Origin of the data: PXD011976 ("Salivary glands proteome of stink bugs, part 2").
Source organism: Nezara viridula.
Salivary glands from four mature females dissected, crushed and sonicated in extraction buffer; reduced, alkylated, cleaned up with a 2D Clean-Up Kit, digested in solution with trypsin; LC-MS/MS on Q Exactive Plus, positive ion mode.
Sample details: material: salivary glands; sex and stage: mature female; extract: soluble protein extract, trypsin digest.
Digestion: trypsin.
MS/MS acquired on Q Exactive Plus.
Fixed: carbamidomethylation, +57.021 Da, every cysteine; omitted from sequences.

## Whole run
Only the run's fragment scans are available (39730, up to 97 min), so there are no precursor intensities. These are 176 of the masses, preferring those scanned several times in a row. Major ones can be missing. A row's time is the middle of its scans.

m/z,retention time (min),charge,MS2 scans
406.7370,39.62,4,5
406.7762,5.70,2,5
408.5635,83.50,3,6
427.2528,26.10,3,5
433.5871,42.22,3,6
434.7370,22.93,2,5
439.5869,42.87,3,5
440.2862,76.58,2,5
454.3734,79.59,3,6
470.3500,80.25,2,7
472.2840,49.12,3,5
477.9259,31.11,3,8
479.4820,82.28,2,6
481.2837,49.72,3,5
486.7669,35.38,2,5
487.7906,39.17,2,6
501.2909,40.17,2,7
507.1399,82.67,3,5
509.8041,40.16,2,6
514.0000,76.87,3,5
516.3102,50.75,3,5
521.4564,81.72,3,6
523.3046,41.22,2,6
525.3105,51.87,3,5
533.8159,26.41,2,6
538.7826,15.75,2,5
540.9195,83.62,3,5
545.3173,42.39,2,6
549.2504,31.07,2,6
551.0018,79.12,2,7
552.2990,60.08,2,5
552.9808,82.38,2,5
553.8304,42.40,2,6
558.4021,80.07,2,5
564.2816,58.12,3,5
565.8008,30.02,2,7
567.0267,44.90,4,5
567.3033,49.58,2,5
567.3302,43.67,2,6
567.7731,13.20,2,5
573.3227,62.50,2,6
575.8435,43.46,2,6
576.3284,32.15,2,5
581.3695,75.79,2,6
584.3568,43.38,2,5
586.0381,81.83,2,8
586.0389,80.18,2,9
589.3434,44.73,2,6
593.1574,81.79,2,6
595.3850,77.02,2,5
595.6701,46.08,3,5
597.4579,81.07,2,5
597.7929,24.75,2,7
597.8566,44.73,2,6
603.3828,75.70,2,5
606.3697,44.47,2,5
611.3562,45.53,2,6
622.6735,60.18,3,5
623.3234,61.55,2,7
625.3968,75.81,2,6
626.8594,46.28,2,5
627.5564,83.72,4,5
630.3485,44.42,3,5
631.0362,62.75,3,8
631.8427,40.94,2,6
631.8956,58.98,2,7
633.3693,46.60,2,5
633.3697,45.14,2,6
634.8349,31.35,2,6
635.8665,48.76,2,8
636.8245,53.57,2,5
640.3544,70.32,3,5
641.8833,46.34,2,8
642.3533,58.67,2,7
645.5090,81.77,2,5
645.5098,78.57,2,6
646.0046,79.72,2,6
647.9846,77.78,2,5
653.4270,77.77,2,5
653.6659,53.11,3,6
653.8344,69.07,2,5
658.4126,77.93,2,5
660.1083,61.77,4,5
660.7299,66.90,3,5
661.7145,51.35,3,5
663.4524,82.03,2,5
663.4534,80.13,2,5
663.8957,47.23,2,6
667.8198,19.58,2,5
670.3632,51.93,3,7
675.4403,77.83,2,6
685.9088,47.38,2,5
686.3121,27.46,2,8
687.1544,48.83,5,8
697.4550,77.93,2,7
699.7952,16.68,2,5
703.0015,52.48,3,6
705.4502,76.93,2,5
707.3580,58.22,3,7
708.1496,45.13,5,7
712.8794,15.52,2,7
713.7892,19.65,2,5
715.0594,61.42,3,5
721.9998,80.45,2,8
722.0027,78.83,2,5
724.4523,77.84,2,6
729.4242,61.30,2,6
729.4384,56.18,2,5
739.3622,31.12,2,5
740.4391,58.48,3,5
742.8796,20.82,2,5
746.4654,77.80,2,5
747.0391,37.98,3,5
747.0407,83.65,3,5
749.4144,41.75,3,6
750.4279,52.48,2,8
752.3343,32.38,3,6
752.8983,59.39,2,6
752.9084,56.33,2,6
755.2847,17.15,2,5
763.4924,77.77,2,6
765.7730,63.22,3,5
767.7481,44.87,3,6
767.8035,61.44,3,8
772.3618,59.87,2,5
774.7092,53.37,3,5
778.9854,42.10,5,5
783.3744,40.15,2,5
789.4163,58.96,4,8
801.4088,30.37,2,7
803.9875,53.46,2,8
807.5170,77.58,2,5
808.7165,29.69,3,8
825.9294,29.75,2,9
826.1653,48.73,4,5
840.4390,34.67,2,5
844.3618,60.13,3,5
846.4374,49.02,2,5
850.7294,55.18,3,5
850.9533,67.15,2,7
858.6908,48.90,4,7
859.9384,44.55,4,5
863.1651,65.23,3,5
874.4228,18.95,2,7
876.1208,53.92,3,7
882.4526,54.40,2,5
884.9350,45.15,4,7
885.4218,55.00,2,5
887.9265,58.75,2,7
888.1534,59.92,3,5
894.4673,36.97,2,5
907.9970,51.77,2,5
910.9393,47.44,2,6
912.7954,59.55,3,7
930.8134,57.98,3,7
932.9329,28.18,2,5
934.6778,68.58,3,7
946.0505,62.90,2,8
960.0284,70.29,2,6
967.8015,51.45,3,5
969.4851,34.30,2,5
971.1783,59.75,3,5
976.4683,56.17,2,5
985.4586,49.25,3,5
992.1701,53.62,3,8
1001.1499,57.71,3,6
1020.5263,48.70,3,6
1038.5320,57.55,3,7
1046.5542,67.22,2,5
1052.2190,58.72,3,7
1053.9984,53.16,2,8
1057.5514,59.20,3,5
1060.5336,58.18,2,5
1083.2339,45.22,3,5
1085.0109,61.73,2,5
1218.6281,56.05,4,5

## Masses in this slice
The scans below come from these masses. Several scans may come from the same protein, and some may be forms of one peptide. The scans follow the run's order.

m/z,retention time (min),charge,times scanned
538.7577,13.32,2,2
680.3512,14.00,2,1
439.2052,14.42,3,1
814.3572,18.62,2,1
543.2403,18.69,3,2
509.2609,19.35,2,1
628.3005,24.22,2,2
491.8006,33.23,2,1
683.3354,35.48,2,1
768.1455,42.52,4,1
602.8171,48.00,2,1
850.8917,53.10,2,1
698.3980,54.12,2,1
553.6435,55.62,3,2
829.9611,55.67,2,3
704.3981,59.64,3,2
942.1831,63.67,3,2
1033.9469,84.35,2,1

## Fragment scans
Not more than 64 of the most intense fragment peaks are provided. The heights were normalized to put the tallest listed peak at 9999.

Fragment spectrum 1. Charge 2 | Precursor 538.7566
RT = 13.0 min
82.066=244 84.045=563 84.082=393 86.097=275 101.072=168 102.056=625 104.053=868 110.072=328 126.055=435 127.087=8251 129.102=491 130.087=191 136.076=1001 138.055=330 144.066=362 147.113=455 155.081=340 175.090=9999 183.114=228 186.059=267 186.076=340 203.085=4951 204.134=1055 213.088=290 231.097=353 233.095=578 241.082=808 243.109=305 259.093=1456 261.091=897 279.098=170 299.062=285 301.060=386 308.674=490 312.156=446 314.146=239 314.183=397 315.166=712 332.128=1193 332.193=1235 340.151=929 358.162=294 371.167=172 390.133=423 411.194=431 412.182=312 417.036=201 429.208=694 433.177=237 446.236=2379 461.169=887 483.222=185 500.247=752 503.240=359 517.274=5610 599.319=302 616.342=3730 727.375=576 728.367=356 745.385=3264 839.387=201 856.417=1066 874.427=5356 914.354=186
Explained peaks:
mz,ion
147.11,y1 +K
204.13,y2 +G
332.19,y3 +Q
446.24,y4 +N
517.27,y5 +A
616.34,y6 +V
308.67,y6(2+)
745.39,y7 +E
874.43,y8 +E
503.24,y9(2+) +M
203.09,b2 +AM
332.13,b3 +E
461.17,b4 +E
129.10,y1-H2O
130.09,y1-NH3
314.18,y3-H2O
315.17,y3-NH3
429.21,y4-NH3
500.25,y5-NH3
599.32,y6-NH3
727.38,y7-H2O
856.42,y8-H2O
175.09,a2
433.18,a4
231.10,internal EE-CO
233.10,internal ME-CO
241.08,internal EE-H2O
243.11,internal NQ
259.09,internal EE
261.09,internal ME
314.15,internal ANQ
340.15,internal EEV-H2O
358.16,internal EEV
371.17,internal ANQG
390.13,internal MEE
84.05,immonium E-H2O
84.08,immonium K-NH3
101.07,immonium Q
102.06,immonium E
104.05,immonium M
Top hit: AMEEVANQGK, probability 99%
Protein: Phosphoglycerate mutase (NEZAVI_LOCUS536, A0A9P0E643)

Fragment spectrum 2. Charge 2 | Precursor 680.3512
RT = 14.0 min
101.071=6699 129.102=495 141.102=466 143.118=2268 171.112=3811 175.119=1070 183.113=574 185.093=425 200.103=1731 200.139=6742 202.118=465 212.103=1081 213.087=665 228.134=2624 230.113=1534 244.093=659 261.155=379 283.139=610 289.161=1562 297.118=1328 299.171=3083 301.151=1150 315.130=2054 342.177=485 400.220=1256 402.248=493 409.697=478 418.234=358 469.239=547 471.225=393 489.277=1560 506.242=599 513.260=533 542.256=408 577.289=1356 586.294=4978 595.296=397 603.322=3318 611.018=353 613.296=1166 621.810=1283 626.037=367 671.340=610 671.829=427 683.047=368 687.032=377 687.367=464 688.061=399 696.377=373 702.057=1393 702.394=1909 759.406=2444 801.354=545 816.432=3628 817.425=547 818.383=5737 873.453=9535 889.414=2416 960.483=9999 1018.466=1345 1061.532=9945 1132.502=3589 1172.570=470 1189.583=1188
Explained peaks:
mz,ion
175.12,y1 +R
289.16,y2 +N
402.25,y3 +I
489.28,y4 +S
603.32,y5 +N
702.39,y6 +V
759.41,y7 +G
816.43,y8 +G
873.45,y9 +G
960.48,y10 +S
1061.53,y11 +T
1189.58,y12 +Q
595.30,y12(2+)
171.11,b2 +VA
299.17,b3 +Q
400.22,b4 +T
586.29,y5-NH3
1172.57,y12-NH3
621.81,y13-H2O(2+)
469.24,b5-H2O
143.12,a2
671.34,precursor-H2O(2+)
200.10,internal AQ
202.12,internal QT-CO
212.10,internal QT-H2O
230.11,internal QT
283.14,internal AQT-H2O
301.15,internal AQT
101.07,immonium Q
Top hit: VAQTSGGGVNSINR, probability 99%
Protein: Uncharacterized protein (NEZAVI_LOCUS7377, A0A9P0H8X5)
Probable second peptide in the scan: NINEAPSQNMNK/2 at m/z 680.32, with b2 228.13, y2 261.16, b3 342.18, y4 506.24, b5 542.26, y7 818.38, y8 889.41, y9 1018.47, y10 1132.50

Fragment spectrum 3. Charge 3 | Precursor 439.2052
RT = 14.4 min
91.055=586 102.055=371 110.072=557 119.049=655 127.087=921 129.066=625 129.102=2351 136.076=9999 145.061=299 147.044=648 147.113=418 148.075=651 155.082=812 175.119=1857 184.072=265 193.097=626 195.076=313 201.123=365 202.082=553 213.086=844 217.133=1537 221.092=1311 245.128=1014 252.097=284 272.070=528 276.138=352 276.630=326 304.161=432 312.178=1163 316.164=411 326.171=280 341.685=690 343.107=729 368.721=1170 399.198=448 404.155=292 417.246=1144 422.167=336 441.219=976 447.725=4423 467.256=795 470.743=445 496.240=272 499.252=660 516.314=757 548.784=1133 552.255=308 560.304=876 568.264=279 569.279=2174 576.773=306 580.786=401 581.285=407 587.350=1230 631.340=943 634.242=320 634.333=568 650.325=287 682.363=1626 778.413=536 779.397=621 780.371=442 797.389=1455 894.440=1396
Explained peaks: no assignments
Top hit: unknown

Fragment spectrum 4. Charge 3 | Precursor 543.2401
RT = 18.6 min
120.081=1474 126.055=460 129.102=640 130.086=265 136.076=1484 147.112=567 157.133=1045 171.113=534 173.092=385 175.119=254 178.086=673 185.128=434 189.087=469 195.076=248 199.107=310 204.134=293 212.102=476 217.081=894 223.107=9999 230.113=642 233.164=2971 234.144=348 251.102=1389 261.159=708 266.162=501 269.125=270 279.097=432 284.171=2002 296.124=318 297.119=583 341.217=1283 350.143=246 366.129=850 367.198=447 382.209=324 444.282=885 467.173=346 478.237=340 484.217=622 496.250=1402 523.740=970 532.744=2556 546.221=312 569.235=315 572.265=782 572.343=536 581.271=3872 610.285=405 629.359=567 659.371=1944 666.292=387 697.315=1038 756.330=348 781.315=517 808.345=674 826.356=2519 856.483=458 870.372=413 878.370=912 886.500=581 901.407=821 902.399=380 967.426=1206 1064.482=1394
Explained peaks:
mz,ion
147.11,y1 +K
284.17,y2 +H
496.25,y4 +PD
756.33,y6 +ME
870.37,y7 +N
967.43,y8 +P
484.22,y8(2+)
1064.48,y9 +P
532.74,y9(2+)
581.27,y10(2+) +P
251.10,b2 +SY
366.13,b3 +D
467.17,b4 +T
129.10,y1-H2O
130.09,y1-NH3
266.16,y2-H2O
478.24,y4-H2O
523.74,y9-H2O(2+)
572.27,y10-H2O(2+)
546.22,b5-H2O
223.11,a2
171.11,internal TP-CO
189.09,internal DT-CO
199.11,internal TP
212.10,internal PN
217.08,internal DT
279.10,internal YD
350.14,internal PDH
569.24,internal PPNME
666.29,internal PPPNME
136.08,immonium Y
Top hit: SYDTPPPNMEPDHK, probability 99%
Protein: Phosphoglycerate mutase (NEZAVI_LOCUS536, A0A9P0E643)
Probable second peptide in the scan: FIESGGEYGK/2 at m/z 543.76, with y2 204.13, b2 261.16, y3 367.20, y6 610.29, y7 697.32, y8 826.36

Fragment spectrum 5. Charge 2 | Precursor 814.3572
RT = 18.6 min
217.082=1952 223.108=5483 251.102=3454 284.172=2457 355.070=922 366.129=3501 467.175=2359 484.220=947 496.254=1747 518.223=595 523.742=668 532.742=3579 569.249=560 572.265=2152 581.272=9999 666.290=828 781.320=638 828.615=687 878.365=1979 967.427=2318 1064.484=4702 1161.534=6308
The same neutral mass as scan 4, at another charge and at about the same time. The peaks in common include scan 4's b4, y2, y4, y8, y8(2+), y9, y9(2+) and y10(2+).
Explained peaks:
mz,ion
284.17,y2 +HK
496.25,y4 +PD
967.43,y8
484.22,y8(2+)
1064.48,y9 +P
532.74,y9(2+)
1161.53,y10 +P
581.27,y10(2+)
251.10,b2 +SY
366.13,b3 +D
467.18,b4 +T
523.74,y9-H2O(2+)
572.27,y10-H2O(2+)
223.11,a2
217.08,internal DT
666.29,internal PPPNME
Top hit: SYDTPPPNMEPDHK, probability 99%
Protein: Phosphoglycerate mutase (NEZAVI_LOCUS536, A0A9P0E643)

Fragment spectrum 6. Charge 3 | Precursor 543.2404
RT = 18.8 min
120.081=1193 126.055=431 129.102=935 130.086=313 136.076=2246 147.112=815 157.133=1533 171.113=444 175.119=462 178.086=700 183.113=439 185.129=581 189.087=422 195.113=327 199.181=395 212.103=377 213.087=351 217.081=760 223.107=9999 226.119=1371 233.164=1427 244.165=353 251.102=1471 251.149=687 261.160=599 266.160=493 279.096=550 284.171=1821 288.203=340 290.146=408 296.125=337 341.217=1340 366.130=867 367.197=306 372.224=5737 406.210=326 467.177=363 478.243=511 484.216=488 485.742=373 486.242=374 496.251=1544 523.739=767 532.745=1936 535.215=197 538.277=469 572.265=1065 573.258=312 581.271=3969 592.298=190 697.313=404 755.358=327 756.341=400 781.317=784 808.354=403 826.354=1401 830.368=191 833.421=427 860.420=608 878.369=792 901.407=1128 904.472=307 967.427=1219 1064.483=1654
The same neutral mass as scan 5, in a different charge state and at about the same time. Recurring here: that scan's b4, y2, y4, y8, y8(2+), y9, y9(2+) and y10(2+).
Explained peaks:
mz,ion
147.11,y1 +K
284.17,y2 +H
496.25,y4 +PD
967.43,y8
484.22,y8(2+)
1064.48,y9 +P
532.75,y9(2+)
581.27,y10(2+) +P
251.10,b2 +SY
366.13,b3 +D
467.18,b4 +T
129.10,y1-H2O
130.09,y1-NH3
266.16,y2-H2O
478.24,y4-H2O
523.74,y9-H2O(2+)
572.27,y10-H2O(2+)
223.11,a2
189.09,internal DT-CO
195.11,internal PP
212.10,internal PN
213.09,internal PD
217.08,internal DT
279.10,internal YD
406.21,internal PPPN
136.08,immonium Y
Top hit: SYDTPPPNMEPDHK, probability 99%
Protein: Phosphoglycerate mutase (NEZAVI_LOCUS536, A0A9P0E643)

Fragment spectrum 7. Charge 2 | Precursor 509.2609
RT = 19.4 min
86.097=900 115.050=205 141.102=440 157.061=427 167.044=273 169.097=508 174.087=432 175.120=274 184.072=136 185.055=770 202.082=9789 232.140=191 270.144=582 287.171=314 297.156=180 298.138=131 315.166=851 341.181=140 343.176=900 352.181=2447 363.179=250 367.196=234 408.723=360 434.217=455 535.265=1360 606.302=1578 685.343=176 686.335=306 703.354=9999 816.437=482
Explained peaks:
mz,ion
703.35,y6
352.18,y6(2+)
816.44,y7 +I
408.72,y7(2+)
202.08,b2 +NS
315.17,b3 +I
685.34,b6 +QEL
343.18,y6-H2O(2+)
184.07,b2-H2O
185.06,b2-NH3
297.16,b3-H2O
298.14,b3-NH3
174.09,a2
287.17,a3
86.10,immonium L/I
Top hit: NSIQELEGK, probability 60%
Protein: C3 and PZP-like alpha-2-macroglobulin domain-containing protein 8 (NEZAVI_LOCUS7962, A0A9P0MPU0), if the peptide is right

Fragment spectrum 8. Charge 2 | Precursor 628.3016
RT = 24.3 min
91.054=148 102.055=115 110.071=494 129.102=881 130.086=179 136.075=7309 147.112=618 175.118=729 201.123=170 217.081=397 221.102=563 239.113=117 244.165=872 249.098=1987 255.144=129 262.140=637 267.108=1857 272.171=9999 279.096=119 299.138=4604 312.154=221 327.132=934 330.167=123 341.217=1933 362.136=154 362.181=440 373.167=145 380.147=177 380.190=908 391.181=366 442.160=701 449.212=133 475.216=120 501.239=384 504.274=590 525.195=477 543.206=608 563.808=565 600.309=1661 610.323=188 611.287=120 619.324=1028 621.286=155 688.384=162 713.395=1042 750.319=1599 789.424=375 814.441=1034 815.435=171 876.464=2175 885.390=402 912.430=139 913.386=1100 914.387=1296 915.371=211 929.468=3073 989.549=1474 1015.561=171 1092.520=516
Explained peaks:
mz,ion
175.12,y1 +R
272.17,y2 +P
501.24,y4 +ND
600.31,y5 +V
713.40,y6 +I
814.44,y7 +T
929.47,y8 +D
1092.52,y9 +Y
327.13,b2 +YY
442.16,b3 +D
543.21,b4 +T
255.14,y2-NH3
912.43,y8-NH3
525.20,b4-H2O
299.14,a2
217.08,internal DT
279.10,internal YD
312.15,internal DTI-H2O
330.17,internal DTI
362.14,internal YDT-H2O
380.15,internal YDT
136.08,immonium Y
Top hit: YYDTIVNDPR, probability 99%
Protein: Phosphoglycerate mutase (NEZAVI_LOCUS536, A0A9P0E643)

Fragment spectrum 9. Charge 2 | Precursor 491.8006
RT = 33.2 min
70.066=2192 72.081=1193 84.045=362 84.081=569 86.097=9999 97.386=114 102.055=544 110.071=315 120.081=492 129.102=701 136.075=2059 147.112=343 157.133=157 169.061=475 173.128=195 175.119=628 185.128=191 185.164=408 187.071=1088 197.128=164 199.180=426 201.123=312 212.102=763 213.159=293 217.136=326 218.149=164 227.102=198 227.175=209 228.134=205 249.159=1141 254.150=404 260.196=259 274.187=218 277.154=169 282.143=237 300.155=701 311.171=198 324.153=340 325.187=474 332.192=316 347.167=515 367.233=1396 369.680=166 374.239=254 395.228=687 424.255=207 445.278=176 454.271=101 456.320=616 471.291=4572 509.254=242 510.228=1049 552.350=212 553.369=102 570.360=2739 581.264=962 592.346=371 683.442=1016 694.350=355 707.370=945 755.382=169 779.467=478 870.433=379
Explained peaks:
mz,ion
147.11,y1 +K
471.29,y4 +NLP
570.36,y5 +V
683.44,y6 +I
185.13,b2 +AI
300.16,b3 +D
129.10,y1-H2O
282.14,b3-H2O
395.23,b4-H2O
157.13,a2
185.16,internal IV-CO
213.16,internal IV
228.13,internal NL
325.19,internal NLP
424.26,internal VNLP
70.07,immonium P
72.08,immonium V
84.08,immonium K-NH3
86.10,immonium L/I
Top hit: AIDIVNLPK, probability 20% or AIIDVNLPK, probability 10%

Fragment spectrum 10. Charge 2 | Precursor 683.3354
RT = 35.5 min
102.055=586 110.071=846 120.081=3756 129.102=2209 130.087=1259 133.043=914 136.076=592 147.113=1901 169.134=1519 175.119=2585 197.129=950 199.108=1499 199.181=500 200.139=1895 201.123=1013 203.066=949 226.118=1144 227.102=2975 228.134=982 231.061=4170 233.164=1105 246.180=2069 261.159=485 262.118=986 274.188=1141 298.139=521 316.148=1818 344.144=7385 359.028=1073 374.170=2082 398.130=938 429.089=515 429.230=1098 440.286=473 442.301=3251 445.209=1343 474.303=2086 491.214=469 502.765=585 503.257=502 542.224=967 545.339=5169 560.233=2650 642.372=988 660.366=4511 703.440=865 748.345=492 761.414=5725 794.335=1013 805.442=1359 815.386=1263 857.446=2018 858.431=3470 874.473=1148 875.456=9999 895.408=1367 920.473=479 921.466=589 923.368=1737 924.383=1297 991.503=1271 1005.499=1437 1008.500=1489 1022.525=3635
Explained peaks:
mz,ion
175.12,y1 +R
274.19,y2 +V
474.30,y4 +SI
545.34,y5 +A
875.46,y8 +DTN
1022.53,y9 +F
231.06,b2 +DD
344.14,b3 +L
491.21,b4 +F
857.45,y8-H2O
858.43,y8-NH3
429.23,y8-H2O(2+)
1005.50,y9-NH3
502.77,y9-H2O(2+)
503.26,y9-NH3(2+)
203.07,a2
316.15,a3
201.12,internal SI
233.16,internal LF-CO
261.16,internal LF
120.08,immonium F
Top hit: DDLFDTNASIVR, probability 99%
Protein: Malate dehydrogenase, mitochondrial (NEZAVI_LOCUS6983, A0A9P0H7W4)

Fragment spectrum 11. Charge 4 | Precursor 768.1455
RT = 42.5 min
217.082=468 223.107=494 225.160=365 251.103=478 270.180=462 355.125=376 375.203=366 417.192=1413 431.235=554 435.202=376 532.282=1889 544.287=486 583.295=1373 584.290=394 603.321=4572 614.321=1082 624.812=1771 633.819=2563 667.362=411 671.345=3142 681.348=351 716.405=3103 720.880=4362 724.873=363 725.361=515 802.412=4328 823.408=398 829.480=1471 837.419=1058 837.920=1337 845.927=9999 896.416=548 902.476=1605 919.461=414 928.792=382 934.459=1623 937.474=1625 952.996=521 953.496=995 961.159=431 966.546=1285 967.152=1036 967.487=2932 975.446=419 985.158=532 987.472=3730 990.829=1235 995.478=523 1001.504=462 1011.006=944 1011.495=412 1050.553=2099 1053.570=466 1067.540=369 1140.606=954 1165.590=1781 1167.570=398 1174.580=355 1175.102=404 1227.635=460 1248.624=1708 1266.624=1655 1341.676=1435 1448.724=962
Explained peaks:
mz,ion
431.24,y3 +QQR
532.28,y4 +T
603.32,y5 +A
716.41,y6 +I
829.48,y7 +L
966.55,y8 +H
1053.57,y9 +S
1140.61,y10 +S
1227.64,y11 +S
614.32,y11(2+)
1341.68,y12 +N
671.35,y12(2+)
720.88,y13(2+) +V
802.41,y14(2+) +Y
845.93,y15(2+) +S
902.48,y16(2+) +L
953.00,y17(2+) +T
1174.58,y22(2+)
967.15,y27(3+)
990.83,y28(3+) +A
270.18,b3 +VAV
937.47,b10
1050.55,b11 +L
1165.59,b12 +D
583.30,b12(2+)
1266.62,b13 +T
633.82,b13(2+)
837.42,y15-NH3(2+)
1001.50,y18-H2O(2+)
919.46,b10-H2O
1248.62,b13-H2O
624.81,b13-H2O(2+)
681.35,b14-H2O(2+)
1448.72,b15-H2O
724.87,b15-H2O(2+)
217.08,internal DT
223.11,internal SY-CO
251.10,internal SY
837.92,y15-NH3(2+)+i
953.50,y17(2+)+i
967.49,y27(3+)+i
Top hit: VAVDSLHGSALDTLSYVNSSSHLIATQQR, probability 99%
Protein: Uncharacterized protein (NEZAVI_LOCUS7377, A0A9P0H8X5)

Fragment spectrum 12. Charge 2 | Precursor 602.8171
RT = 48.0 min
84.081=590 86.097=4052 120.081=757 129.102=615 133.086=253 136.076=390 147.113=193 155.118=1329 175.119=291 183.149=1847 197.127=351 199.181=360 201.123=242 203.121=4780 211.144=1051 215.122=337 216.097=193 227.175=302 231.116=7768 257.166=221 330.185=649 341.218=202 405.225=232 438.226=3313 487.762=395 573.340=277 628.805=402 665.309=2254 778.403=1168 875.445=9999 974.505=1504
Explained peaks:
mz,ion
175.12,y1 +R
405.23,y3 +MV
665.31,y5 +ME
778.40,y6 +I
875.45,y7 +P
438.23,y7(2+)
974.51,y8 +V
487.76,y8(2+)
231.12,b2 +VM
330.19,b3 +V
203.12,a2
183.15,internal PI-CO
197.13,internal VP
211.14,internal PI
86.10,immonium L/I
Top hit: VMVPIMEMVR, probability 90%

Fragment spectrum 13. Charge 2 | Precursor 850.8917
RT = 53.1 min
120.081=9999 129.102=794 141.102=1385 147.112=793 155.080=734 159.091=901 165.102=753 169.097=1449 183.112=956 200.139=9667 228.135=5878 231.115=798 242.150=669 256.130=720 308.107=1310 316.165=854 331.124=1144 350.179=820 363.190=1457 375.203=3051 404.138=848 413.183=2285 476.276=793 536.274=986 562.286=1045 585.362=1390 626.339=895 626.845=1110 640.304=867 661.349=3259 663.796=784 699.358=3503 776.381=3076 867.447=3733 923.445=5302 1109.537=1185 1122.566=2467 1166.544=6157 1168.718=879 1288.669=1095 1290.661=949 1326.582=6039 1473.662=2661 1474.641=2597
Explained peaks:
mz,ion
147.11,y1 +K
363.19,y3 +SE
476.28,y4 +L
661.35,y6 +AN
776.38,y7 +D
923.45,y8 +F
1109.54,y9 +W
1166.54,y10 +G
1326.58,y11 +C
663.80,y11(2+)
1473.66,y12 +F
228.14,b2 +NL
375.20,b3 +F
129.10,y1-H2O
200.14,a2
308.11,internal FC
404.14,internal CGW
120.08,immonium F
159.09,immonium W
Top hit: NLFCGWFDANLSEK, probability 99%
Protein: Phosphoglycerate mutase (NEZAVI_LOCUS536, A0A9P0E643)

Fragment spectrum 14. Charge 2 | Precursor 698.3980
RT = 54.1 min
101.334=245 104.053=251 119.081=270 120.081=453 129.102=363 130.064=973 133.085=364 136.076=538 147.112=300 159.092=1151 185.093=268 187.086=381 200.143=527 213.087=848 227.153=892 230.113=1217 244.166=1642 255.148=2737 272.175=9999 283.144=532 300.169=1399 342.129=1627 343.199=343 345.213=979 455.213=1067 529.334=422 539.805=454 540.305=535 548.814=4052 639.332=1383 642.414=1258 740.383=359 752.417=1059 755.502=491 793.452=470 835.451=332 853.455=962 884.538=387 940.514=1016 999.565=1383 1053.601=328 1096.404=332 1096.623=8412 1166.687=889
Explained peaks:
mz,ion
147.11,y1 +K
244.17,y2 +P
345.21,y3 +T
529.33,y5 +AL
642.41,y6 +L
755.50,y7 +I
884.54,y8 +E
999.57,y9 +D
1096.62,y10 +P
548.81,y10(2+)
300.17,b2 +WI
129.10,y1-H2O
539.81,y10-H2O(2+)
540.31,y10-NH3(2+)
272.18,a2
185.09,internal PD-CO
213.09,internal PD
342.13,internal PDE
455.21,internal IPDE
639.33,internal PDEILA
159.09,immonium W
Top hit: WIPDEILALTPK, probability 99%
Protein: Uncharacterized protein (NEZAVI_LOCUS8111, A0A9P0HAM6)

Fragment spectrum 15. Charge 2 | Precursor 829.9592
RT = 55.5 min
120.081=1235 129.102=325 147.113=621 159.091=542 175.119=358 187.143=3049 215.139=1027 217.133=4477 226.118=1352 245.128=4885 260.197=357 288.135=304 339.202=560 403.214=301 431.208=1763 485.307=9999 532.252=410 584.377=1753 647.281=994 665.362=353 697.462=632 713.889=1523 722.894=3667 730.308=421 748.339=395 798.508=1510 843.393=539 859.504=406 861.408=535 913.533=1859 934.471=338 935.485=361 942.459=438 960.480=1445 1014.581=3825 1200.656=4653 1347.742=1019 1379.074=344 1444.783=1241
Explained peaks:
mz,ion
147.11,y1 +K
260.20,y2 +I
485.31,y4 +PQ
584.38,y5 +V
697.46,y6 +I
798.51,y7 +T
913.53,y8 +D
1014.58,y9 +T
1200.66,y10 +W
1347.74,y11 +F
1444.78,y12 +P
722.89,y12(2+)
215.14,b2 +TL
861.41,b7
129.10,y1-H2O
665.36,y11-H2O(2+)
713.89,y12-H2O(2+)
187.14,a2
217.13,internal PF-CO
226.12,internal PQ
245.13,internal PF
288.14,internal WT
339.20,internal PQI
431.21,internal PFW
532.25,internal PFWT
647.28,internal PFWTD
120.08,immonium F
159.09,immonium W
Top hit: TLPFWTDTIVPQIK, probability 99%
Protein: Phosphoglycerate mutase (NEZAVI_LOCUS536, A0A9P0E643)

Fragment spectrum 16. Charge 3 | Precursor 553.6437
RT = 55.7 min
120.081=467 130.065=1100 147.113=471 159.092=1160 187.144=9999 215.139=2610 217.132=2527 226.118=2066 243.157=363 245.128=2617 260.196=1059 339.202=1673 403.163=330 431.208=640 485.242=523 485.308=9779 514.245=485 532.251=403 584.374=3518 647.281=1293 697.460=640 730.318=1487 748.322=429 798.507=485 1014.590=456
The same neutral mass as scan 15, in a different charge state and at about the same time. Recurring here: that scan's b2, y1, y2, y4, y5, y6, y7 and y9.
Explained peaks:
mz,ion
147.11,y1 +K
260.20,y2 +I
485.31,y4 +PQ
243.16,y4(2+)
584.37,y5 +V
697.46,y6 +I
798.51,y7 +T
1014.59,y9 +TD
215.14,b2 +TL
187.14,a2
217.13,internal PF-CO
226.12,internal PQ
245.13,internal PF
339.20,internal PQI
403.16,internal WTD
431.21,internal PFW
532.25,internal PFWT
647.28,internal PFWTD
120.08,immonium F
159.09,immonium W
Top hit: TLPFWTDTIVPQIK, probability 99%
Protein: Phosphoglycerate mutase (NEZAVI_LOCUS536, A0A9P0E643)

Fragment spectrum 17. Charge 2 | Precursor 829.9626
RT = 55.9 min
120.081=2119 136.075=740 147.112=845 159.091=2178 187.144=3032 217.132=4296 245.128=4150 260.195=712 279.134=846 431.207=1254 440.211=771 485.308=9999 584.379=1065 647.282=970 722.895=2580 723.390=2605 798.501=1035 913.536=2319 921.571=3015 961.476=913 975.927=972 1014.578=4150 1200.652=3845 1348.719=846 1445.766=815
Same neutral mass as scan 16, at another charge and at about the same time. Shared peaks include that scan's y1, y2, y4, y5, y7 and y9.
Explained peaks:
mz,ion
147.11,y1 +K
260.20,y2 +I
485.31,y4 +PQ
584.38,y5 +V
798.50,y7 +TI
913.54,y8 +D
1014.58,y9 +T
1200.65,y10 +W
722.90,y12(2+) +PF
187.14,a2
217.13,internal PF-CO
245.13,internal PF
431.21,internal PFW
647.28,internal PFWTD
120.08,immonium F
159.09,immonium W
723.39,y12(2+)+i
Top hit: TLPFWTDTIVPQIK, probability 99%
Protein: Phosphoglycerate mutase (NEZAVI_LOCUS536, A0A9P0E643)

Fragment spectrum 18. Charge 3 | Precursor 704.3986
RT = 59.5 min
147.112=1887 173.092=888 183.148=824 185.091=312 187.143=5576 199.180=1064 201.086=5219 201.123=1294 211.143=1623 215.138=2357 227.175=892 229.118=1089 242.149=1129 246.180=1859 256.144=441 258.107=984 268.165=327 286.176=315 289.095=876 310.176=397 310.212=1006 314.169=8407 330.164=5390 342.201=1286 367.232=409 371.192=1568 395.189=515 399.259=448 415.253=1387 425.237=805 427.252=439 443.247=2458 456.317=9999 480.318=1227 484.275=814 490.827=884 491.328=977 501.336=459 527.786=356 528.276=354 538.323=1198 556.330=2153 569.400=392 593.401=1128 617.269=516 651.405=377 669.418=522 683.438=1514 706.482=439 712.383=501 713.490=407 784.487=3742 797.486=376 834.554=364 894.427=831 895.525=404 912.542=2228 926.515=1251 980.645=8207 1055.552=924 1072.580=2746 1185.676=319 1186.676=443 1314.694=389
Explained peaks:
mz,ion
147.11,y1 +K
246.18,y2 +V
456.32,y4 +PI
569.40,y5 +I
683.44,y6 +N
784.49,y7 +T
912.54,y8 +Q
1072.58,y9 +C
1185.68,y10 +L
1314.69,y11 +E
215.14,b2 +TL
330.16,b3 +D
443.25,b4 +I
556.33,b5 +I
669.42,b6 +L
797.49,b7 +Q
926.52,b8 +E
895.53,y8-NH3
1055.55,y9-NH3
527.79,y9-H2O(2+)
528.28,y9-NH3(2+)
425.24,b4-H2O
538.32,b5-H2O
651.41,b6-H2O
187.14,a2
415.25,a4
183.15,internal IP-CO
199.18,internal II-CO
201.12,internal LD-CO
211.14,internal IP
227.18,internal II
229.12,internal LD
242.15,internal LQ
258.11,internal QE
289.10,internal CQ
310.21,internal PIV
342.20,internal LDI
371.19,internal LQE
484.28,internal ILQE
1186.68,y10+i
Top hit: TLDIILQELCQTNIPIVK, probability 99%
Protein: Phosphoglycerate mutase (NEZAVI_LOCUS536, A0A9P0E643)

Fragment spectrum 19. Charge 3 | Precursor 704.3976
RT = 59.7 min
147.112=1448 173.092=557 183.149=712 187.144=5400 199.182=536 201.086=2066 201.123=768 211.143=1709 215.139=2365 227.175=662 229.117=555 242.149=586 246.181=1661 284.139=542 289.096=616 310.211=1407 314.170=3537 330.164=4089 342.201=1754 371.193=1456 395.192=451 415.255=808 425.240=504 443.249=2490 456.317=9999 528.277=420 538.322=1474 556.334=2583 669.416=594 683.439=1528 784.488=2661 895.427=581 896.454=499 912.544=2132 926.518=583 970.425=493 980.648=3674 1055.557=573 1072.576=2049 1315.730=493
Same precursor as scan 18 and at about the same time. Recurring here: that scan's b8, y1, y2, y4, y6, y7, y8 and y9.
Explained peaks:
mz,ion
147.11,y1 +K
246.18,y2 +V
456.32,y4 +PI
683.44,y6 +NI
784.49,y7 +T
912.54,y8 +Q
1072.58,y9 +C
215.14,b2 +TL
330.16,b3 +D
443.25,b4 +I
556.33,b5 +I
669.42,b6 +L
926.52,b8 +QE
1055.56,y9-NH3
528.28,y9-NH3(2+)
425.24,b4-H2O
538.32,b5-H2O
187.14,a2
415.26,a4
183.15,internal IP-CO
199.18,internal II-CO
201.12,internal LD-CO
211.14,internal IP
227.18,internal II
229.12,internal LD
242.15,internal LQ
289.10,internal CQ
310.21,internal PIV
342.20,internal LDI
371.19,internal LQE
Top hit: TLDIILQELCQTNIPIVK, probability 99%
Protein: Phosphoglycerate mutase (NEZAVI_LOCUS536, A0A9P0E643)

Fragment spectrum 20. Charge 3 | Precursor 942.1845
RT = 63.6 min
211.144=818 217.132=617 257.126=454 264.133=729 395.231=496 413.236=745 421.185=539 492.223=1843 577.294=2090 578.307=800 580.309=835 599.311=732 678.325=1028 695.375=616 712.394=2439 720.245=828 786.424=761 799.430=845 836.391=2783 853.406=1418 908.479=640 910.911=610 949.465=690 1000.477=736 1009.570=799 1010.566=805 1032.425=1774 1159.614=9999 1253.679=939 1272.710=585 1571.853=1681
Explained peaks:
mz,ion
421.19,y3 +CNK
492.22,y4 +A
678.33,y6 +SV
836.39,y8 +SA
949.47,y9 +L
1159.61,y11 +PL
580.31,y11(2+)
1272.71,y12 +L
1571.85,y15 +PTT
786.42,y15(2+)
908.48,y17(2+) +PF
599.31,b5
712.39,b6 +L
799.43,b7 +S
1009.57,b9 +PL
1253.68,b11 +PF
695.38,b6-NH3
211.14,internal PL
395.23,internal SPLP
413.24,internal PTTL
1010.57,b9+i
Top hit: TQQQLLSPLPFPTTLPLLSASVACNK, probability 90%
Protein: Uncharacterized protein (NEZAVI_LOCUS7377, A0A9P0H8X5)

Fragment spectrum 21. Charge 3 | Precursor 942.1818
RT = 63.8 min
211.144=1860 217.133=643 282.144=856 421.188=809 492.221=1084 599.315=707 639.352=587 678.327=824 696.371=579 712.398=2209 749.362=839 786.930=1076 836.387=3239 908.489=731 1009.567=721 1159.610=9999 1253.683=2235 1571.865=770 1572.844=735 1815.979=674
Same precursor as scan 20 and at about the same time. The peaks in common include scan 20's b11, y3, y4, y6, y8, y11, y15 and y17(2+).
Explained peaks:
mz,ion
421.19,y3 +CNK
492.22,y4 +A
678.33,y6 +SV
749.36,y7 +A
836.39,y8 +S
1159.61,y11 +PLL
1571.87,y15
1815.98,y17 +PF
908.49,y17(2+)
599.32,b5
712.40,b6 +L
1009.57,b9 +SPL
1253.68,b11 +PF
211.14,internal PL
Top hit: TQQQLLSPLPFPTTLPLLSASVACNK, probability 90%
Protein: Uncharacterized protein (NEZAVI_LOCUS7377, A0A9P0H8X5)

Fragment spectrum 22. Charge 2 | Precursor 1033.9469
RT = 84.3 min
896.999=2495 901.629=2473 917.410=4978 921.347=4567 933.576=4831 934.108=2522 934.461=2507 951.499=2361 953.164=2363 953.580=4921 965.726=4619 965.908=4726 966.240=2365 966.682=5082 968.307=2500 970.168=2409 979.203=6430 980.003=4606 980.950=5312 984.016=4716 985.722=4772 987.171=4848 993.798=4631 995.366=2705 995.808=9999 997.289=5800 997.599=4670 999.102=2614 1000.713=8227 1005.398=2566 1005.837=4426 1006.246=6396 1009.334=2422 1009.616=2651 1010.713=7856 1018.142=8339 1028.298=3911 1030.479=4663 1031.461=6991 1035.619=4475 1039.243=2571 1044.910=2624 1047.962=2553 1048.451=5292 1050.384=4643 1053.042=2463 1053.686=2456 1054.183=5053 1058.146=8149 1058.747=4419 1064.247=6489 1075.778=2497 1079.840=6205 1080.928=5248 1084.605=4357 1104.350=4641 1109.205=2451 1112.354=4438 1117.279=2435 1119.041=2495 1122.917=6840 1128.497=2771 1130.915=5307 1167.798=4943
Explained peaks: no assignments
Top hit: not identified

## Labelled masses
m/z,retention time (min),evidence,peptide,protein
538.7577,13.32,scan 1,AMEEVANQGK,Phosphoglycerate mutase (A0A9P0E643)
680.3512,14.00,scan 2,VAQTSGGGVNSINR,Uncharacterized protein (A0A9P0H8X5)
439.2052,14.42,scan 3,not assigned,-
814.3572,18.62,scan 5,SYDTPPPNMEPDHK,Phosphoglycerate mutase (A0A9P0E643)
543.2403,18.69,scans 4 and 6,SYDTPPPNMEPDHK,Phosphoglycerate mutase (A0A9P0E643)
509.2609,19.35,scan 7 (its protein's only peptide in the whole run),NSIQELEGK (uncertain),"C3 and PZP-like alpha-2-macroglobulin domain-containing protein 8 (A0A9P0MPU0), if the peptide is right (rests on one peptide)"
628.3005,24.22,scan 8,YYDTIVNDPR,Phosphoglycerate mutase (A0A9P0E643)
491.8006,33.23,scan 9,AIDIVNLPK (only a guess),-
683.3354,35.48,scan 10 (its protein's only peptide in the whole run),DDLFDTNASIVR,"Malate dehydrogenase, mitochondrial (A0A9P0H7W4) (rests on one peptide)"
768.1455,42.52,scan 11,VAVDSLHGSALDTLSYVNSSSHLIATQQR,Uncharacterized protein (A0A9P0H8X5)
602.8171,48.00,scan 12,VMVPIMEMVR,-
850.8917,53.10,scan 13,NLFCGWFDANLSEK,Phosphoglycerate mutase (A0A9P0E643)
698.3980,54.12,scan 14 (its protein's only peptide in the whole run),WIPDEILALTPK,Uncharacterized protein (A0A9P0HAM6) (rests on one peptide)
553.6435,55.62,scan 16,TLPFWTDTIVPQIK,Phosphoglycerate mutase (A0A9P0E643)
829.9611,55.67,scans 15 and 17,TLPFWTDTIVPQIK,Phosphoglycerate mutase (A0A9P0E643)
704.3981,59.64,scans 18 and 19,TLDIILQELCQTNIPIVK,Phosphoglycerate mutase (A0A9P0E643)
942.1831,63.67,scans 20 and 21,TQQQLLSPLPFPTTLPLLSASVACNK,Uncharacterized protein (A0A9P0H8X5)
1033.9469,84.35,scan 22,not assigned,-

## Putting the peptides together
- Scans 1, 4, 5, 6, 8, 13, 15, 16, 17, 18 and 19: 6 peptides of Phosphoglycerate mutase (NEZAVI_LOCUS536, A0A9P0E643). These scans cover residues 44-57, 90-107, 142-165, 188-201 and 267-276 of its 278 residues.
- Scans 2, 11, 20 and 21: 3 peptides of Uncharacterized protein (NEZAVI_LOCUS7377, A0A9P0H8X5). These scans cover residues 188-213, 279-307 and 402-415 of its 676 residues.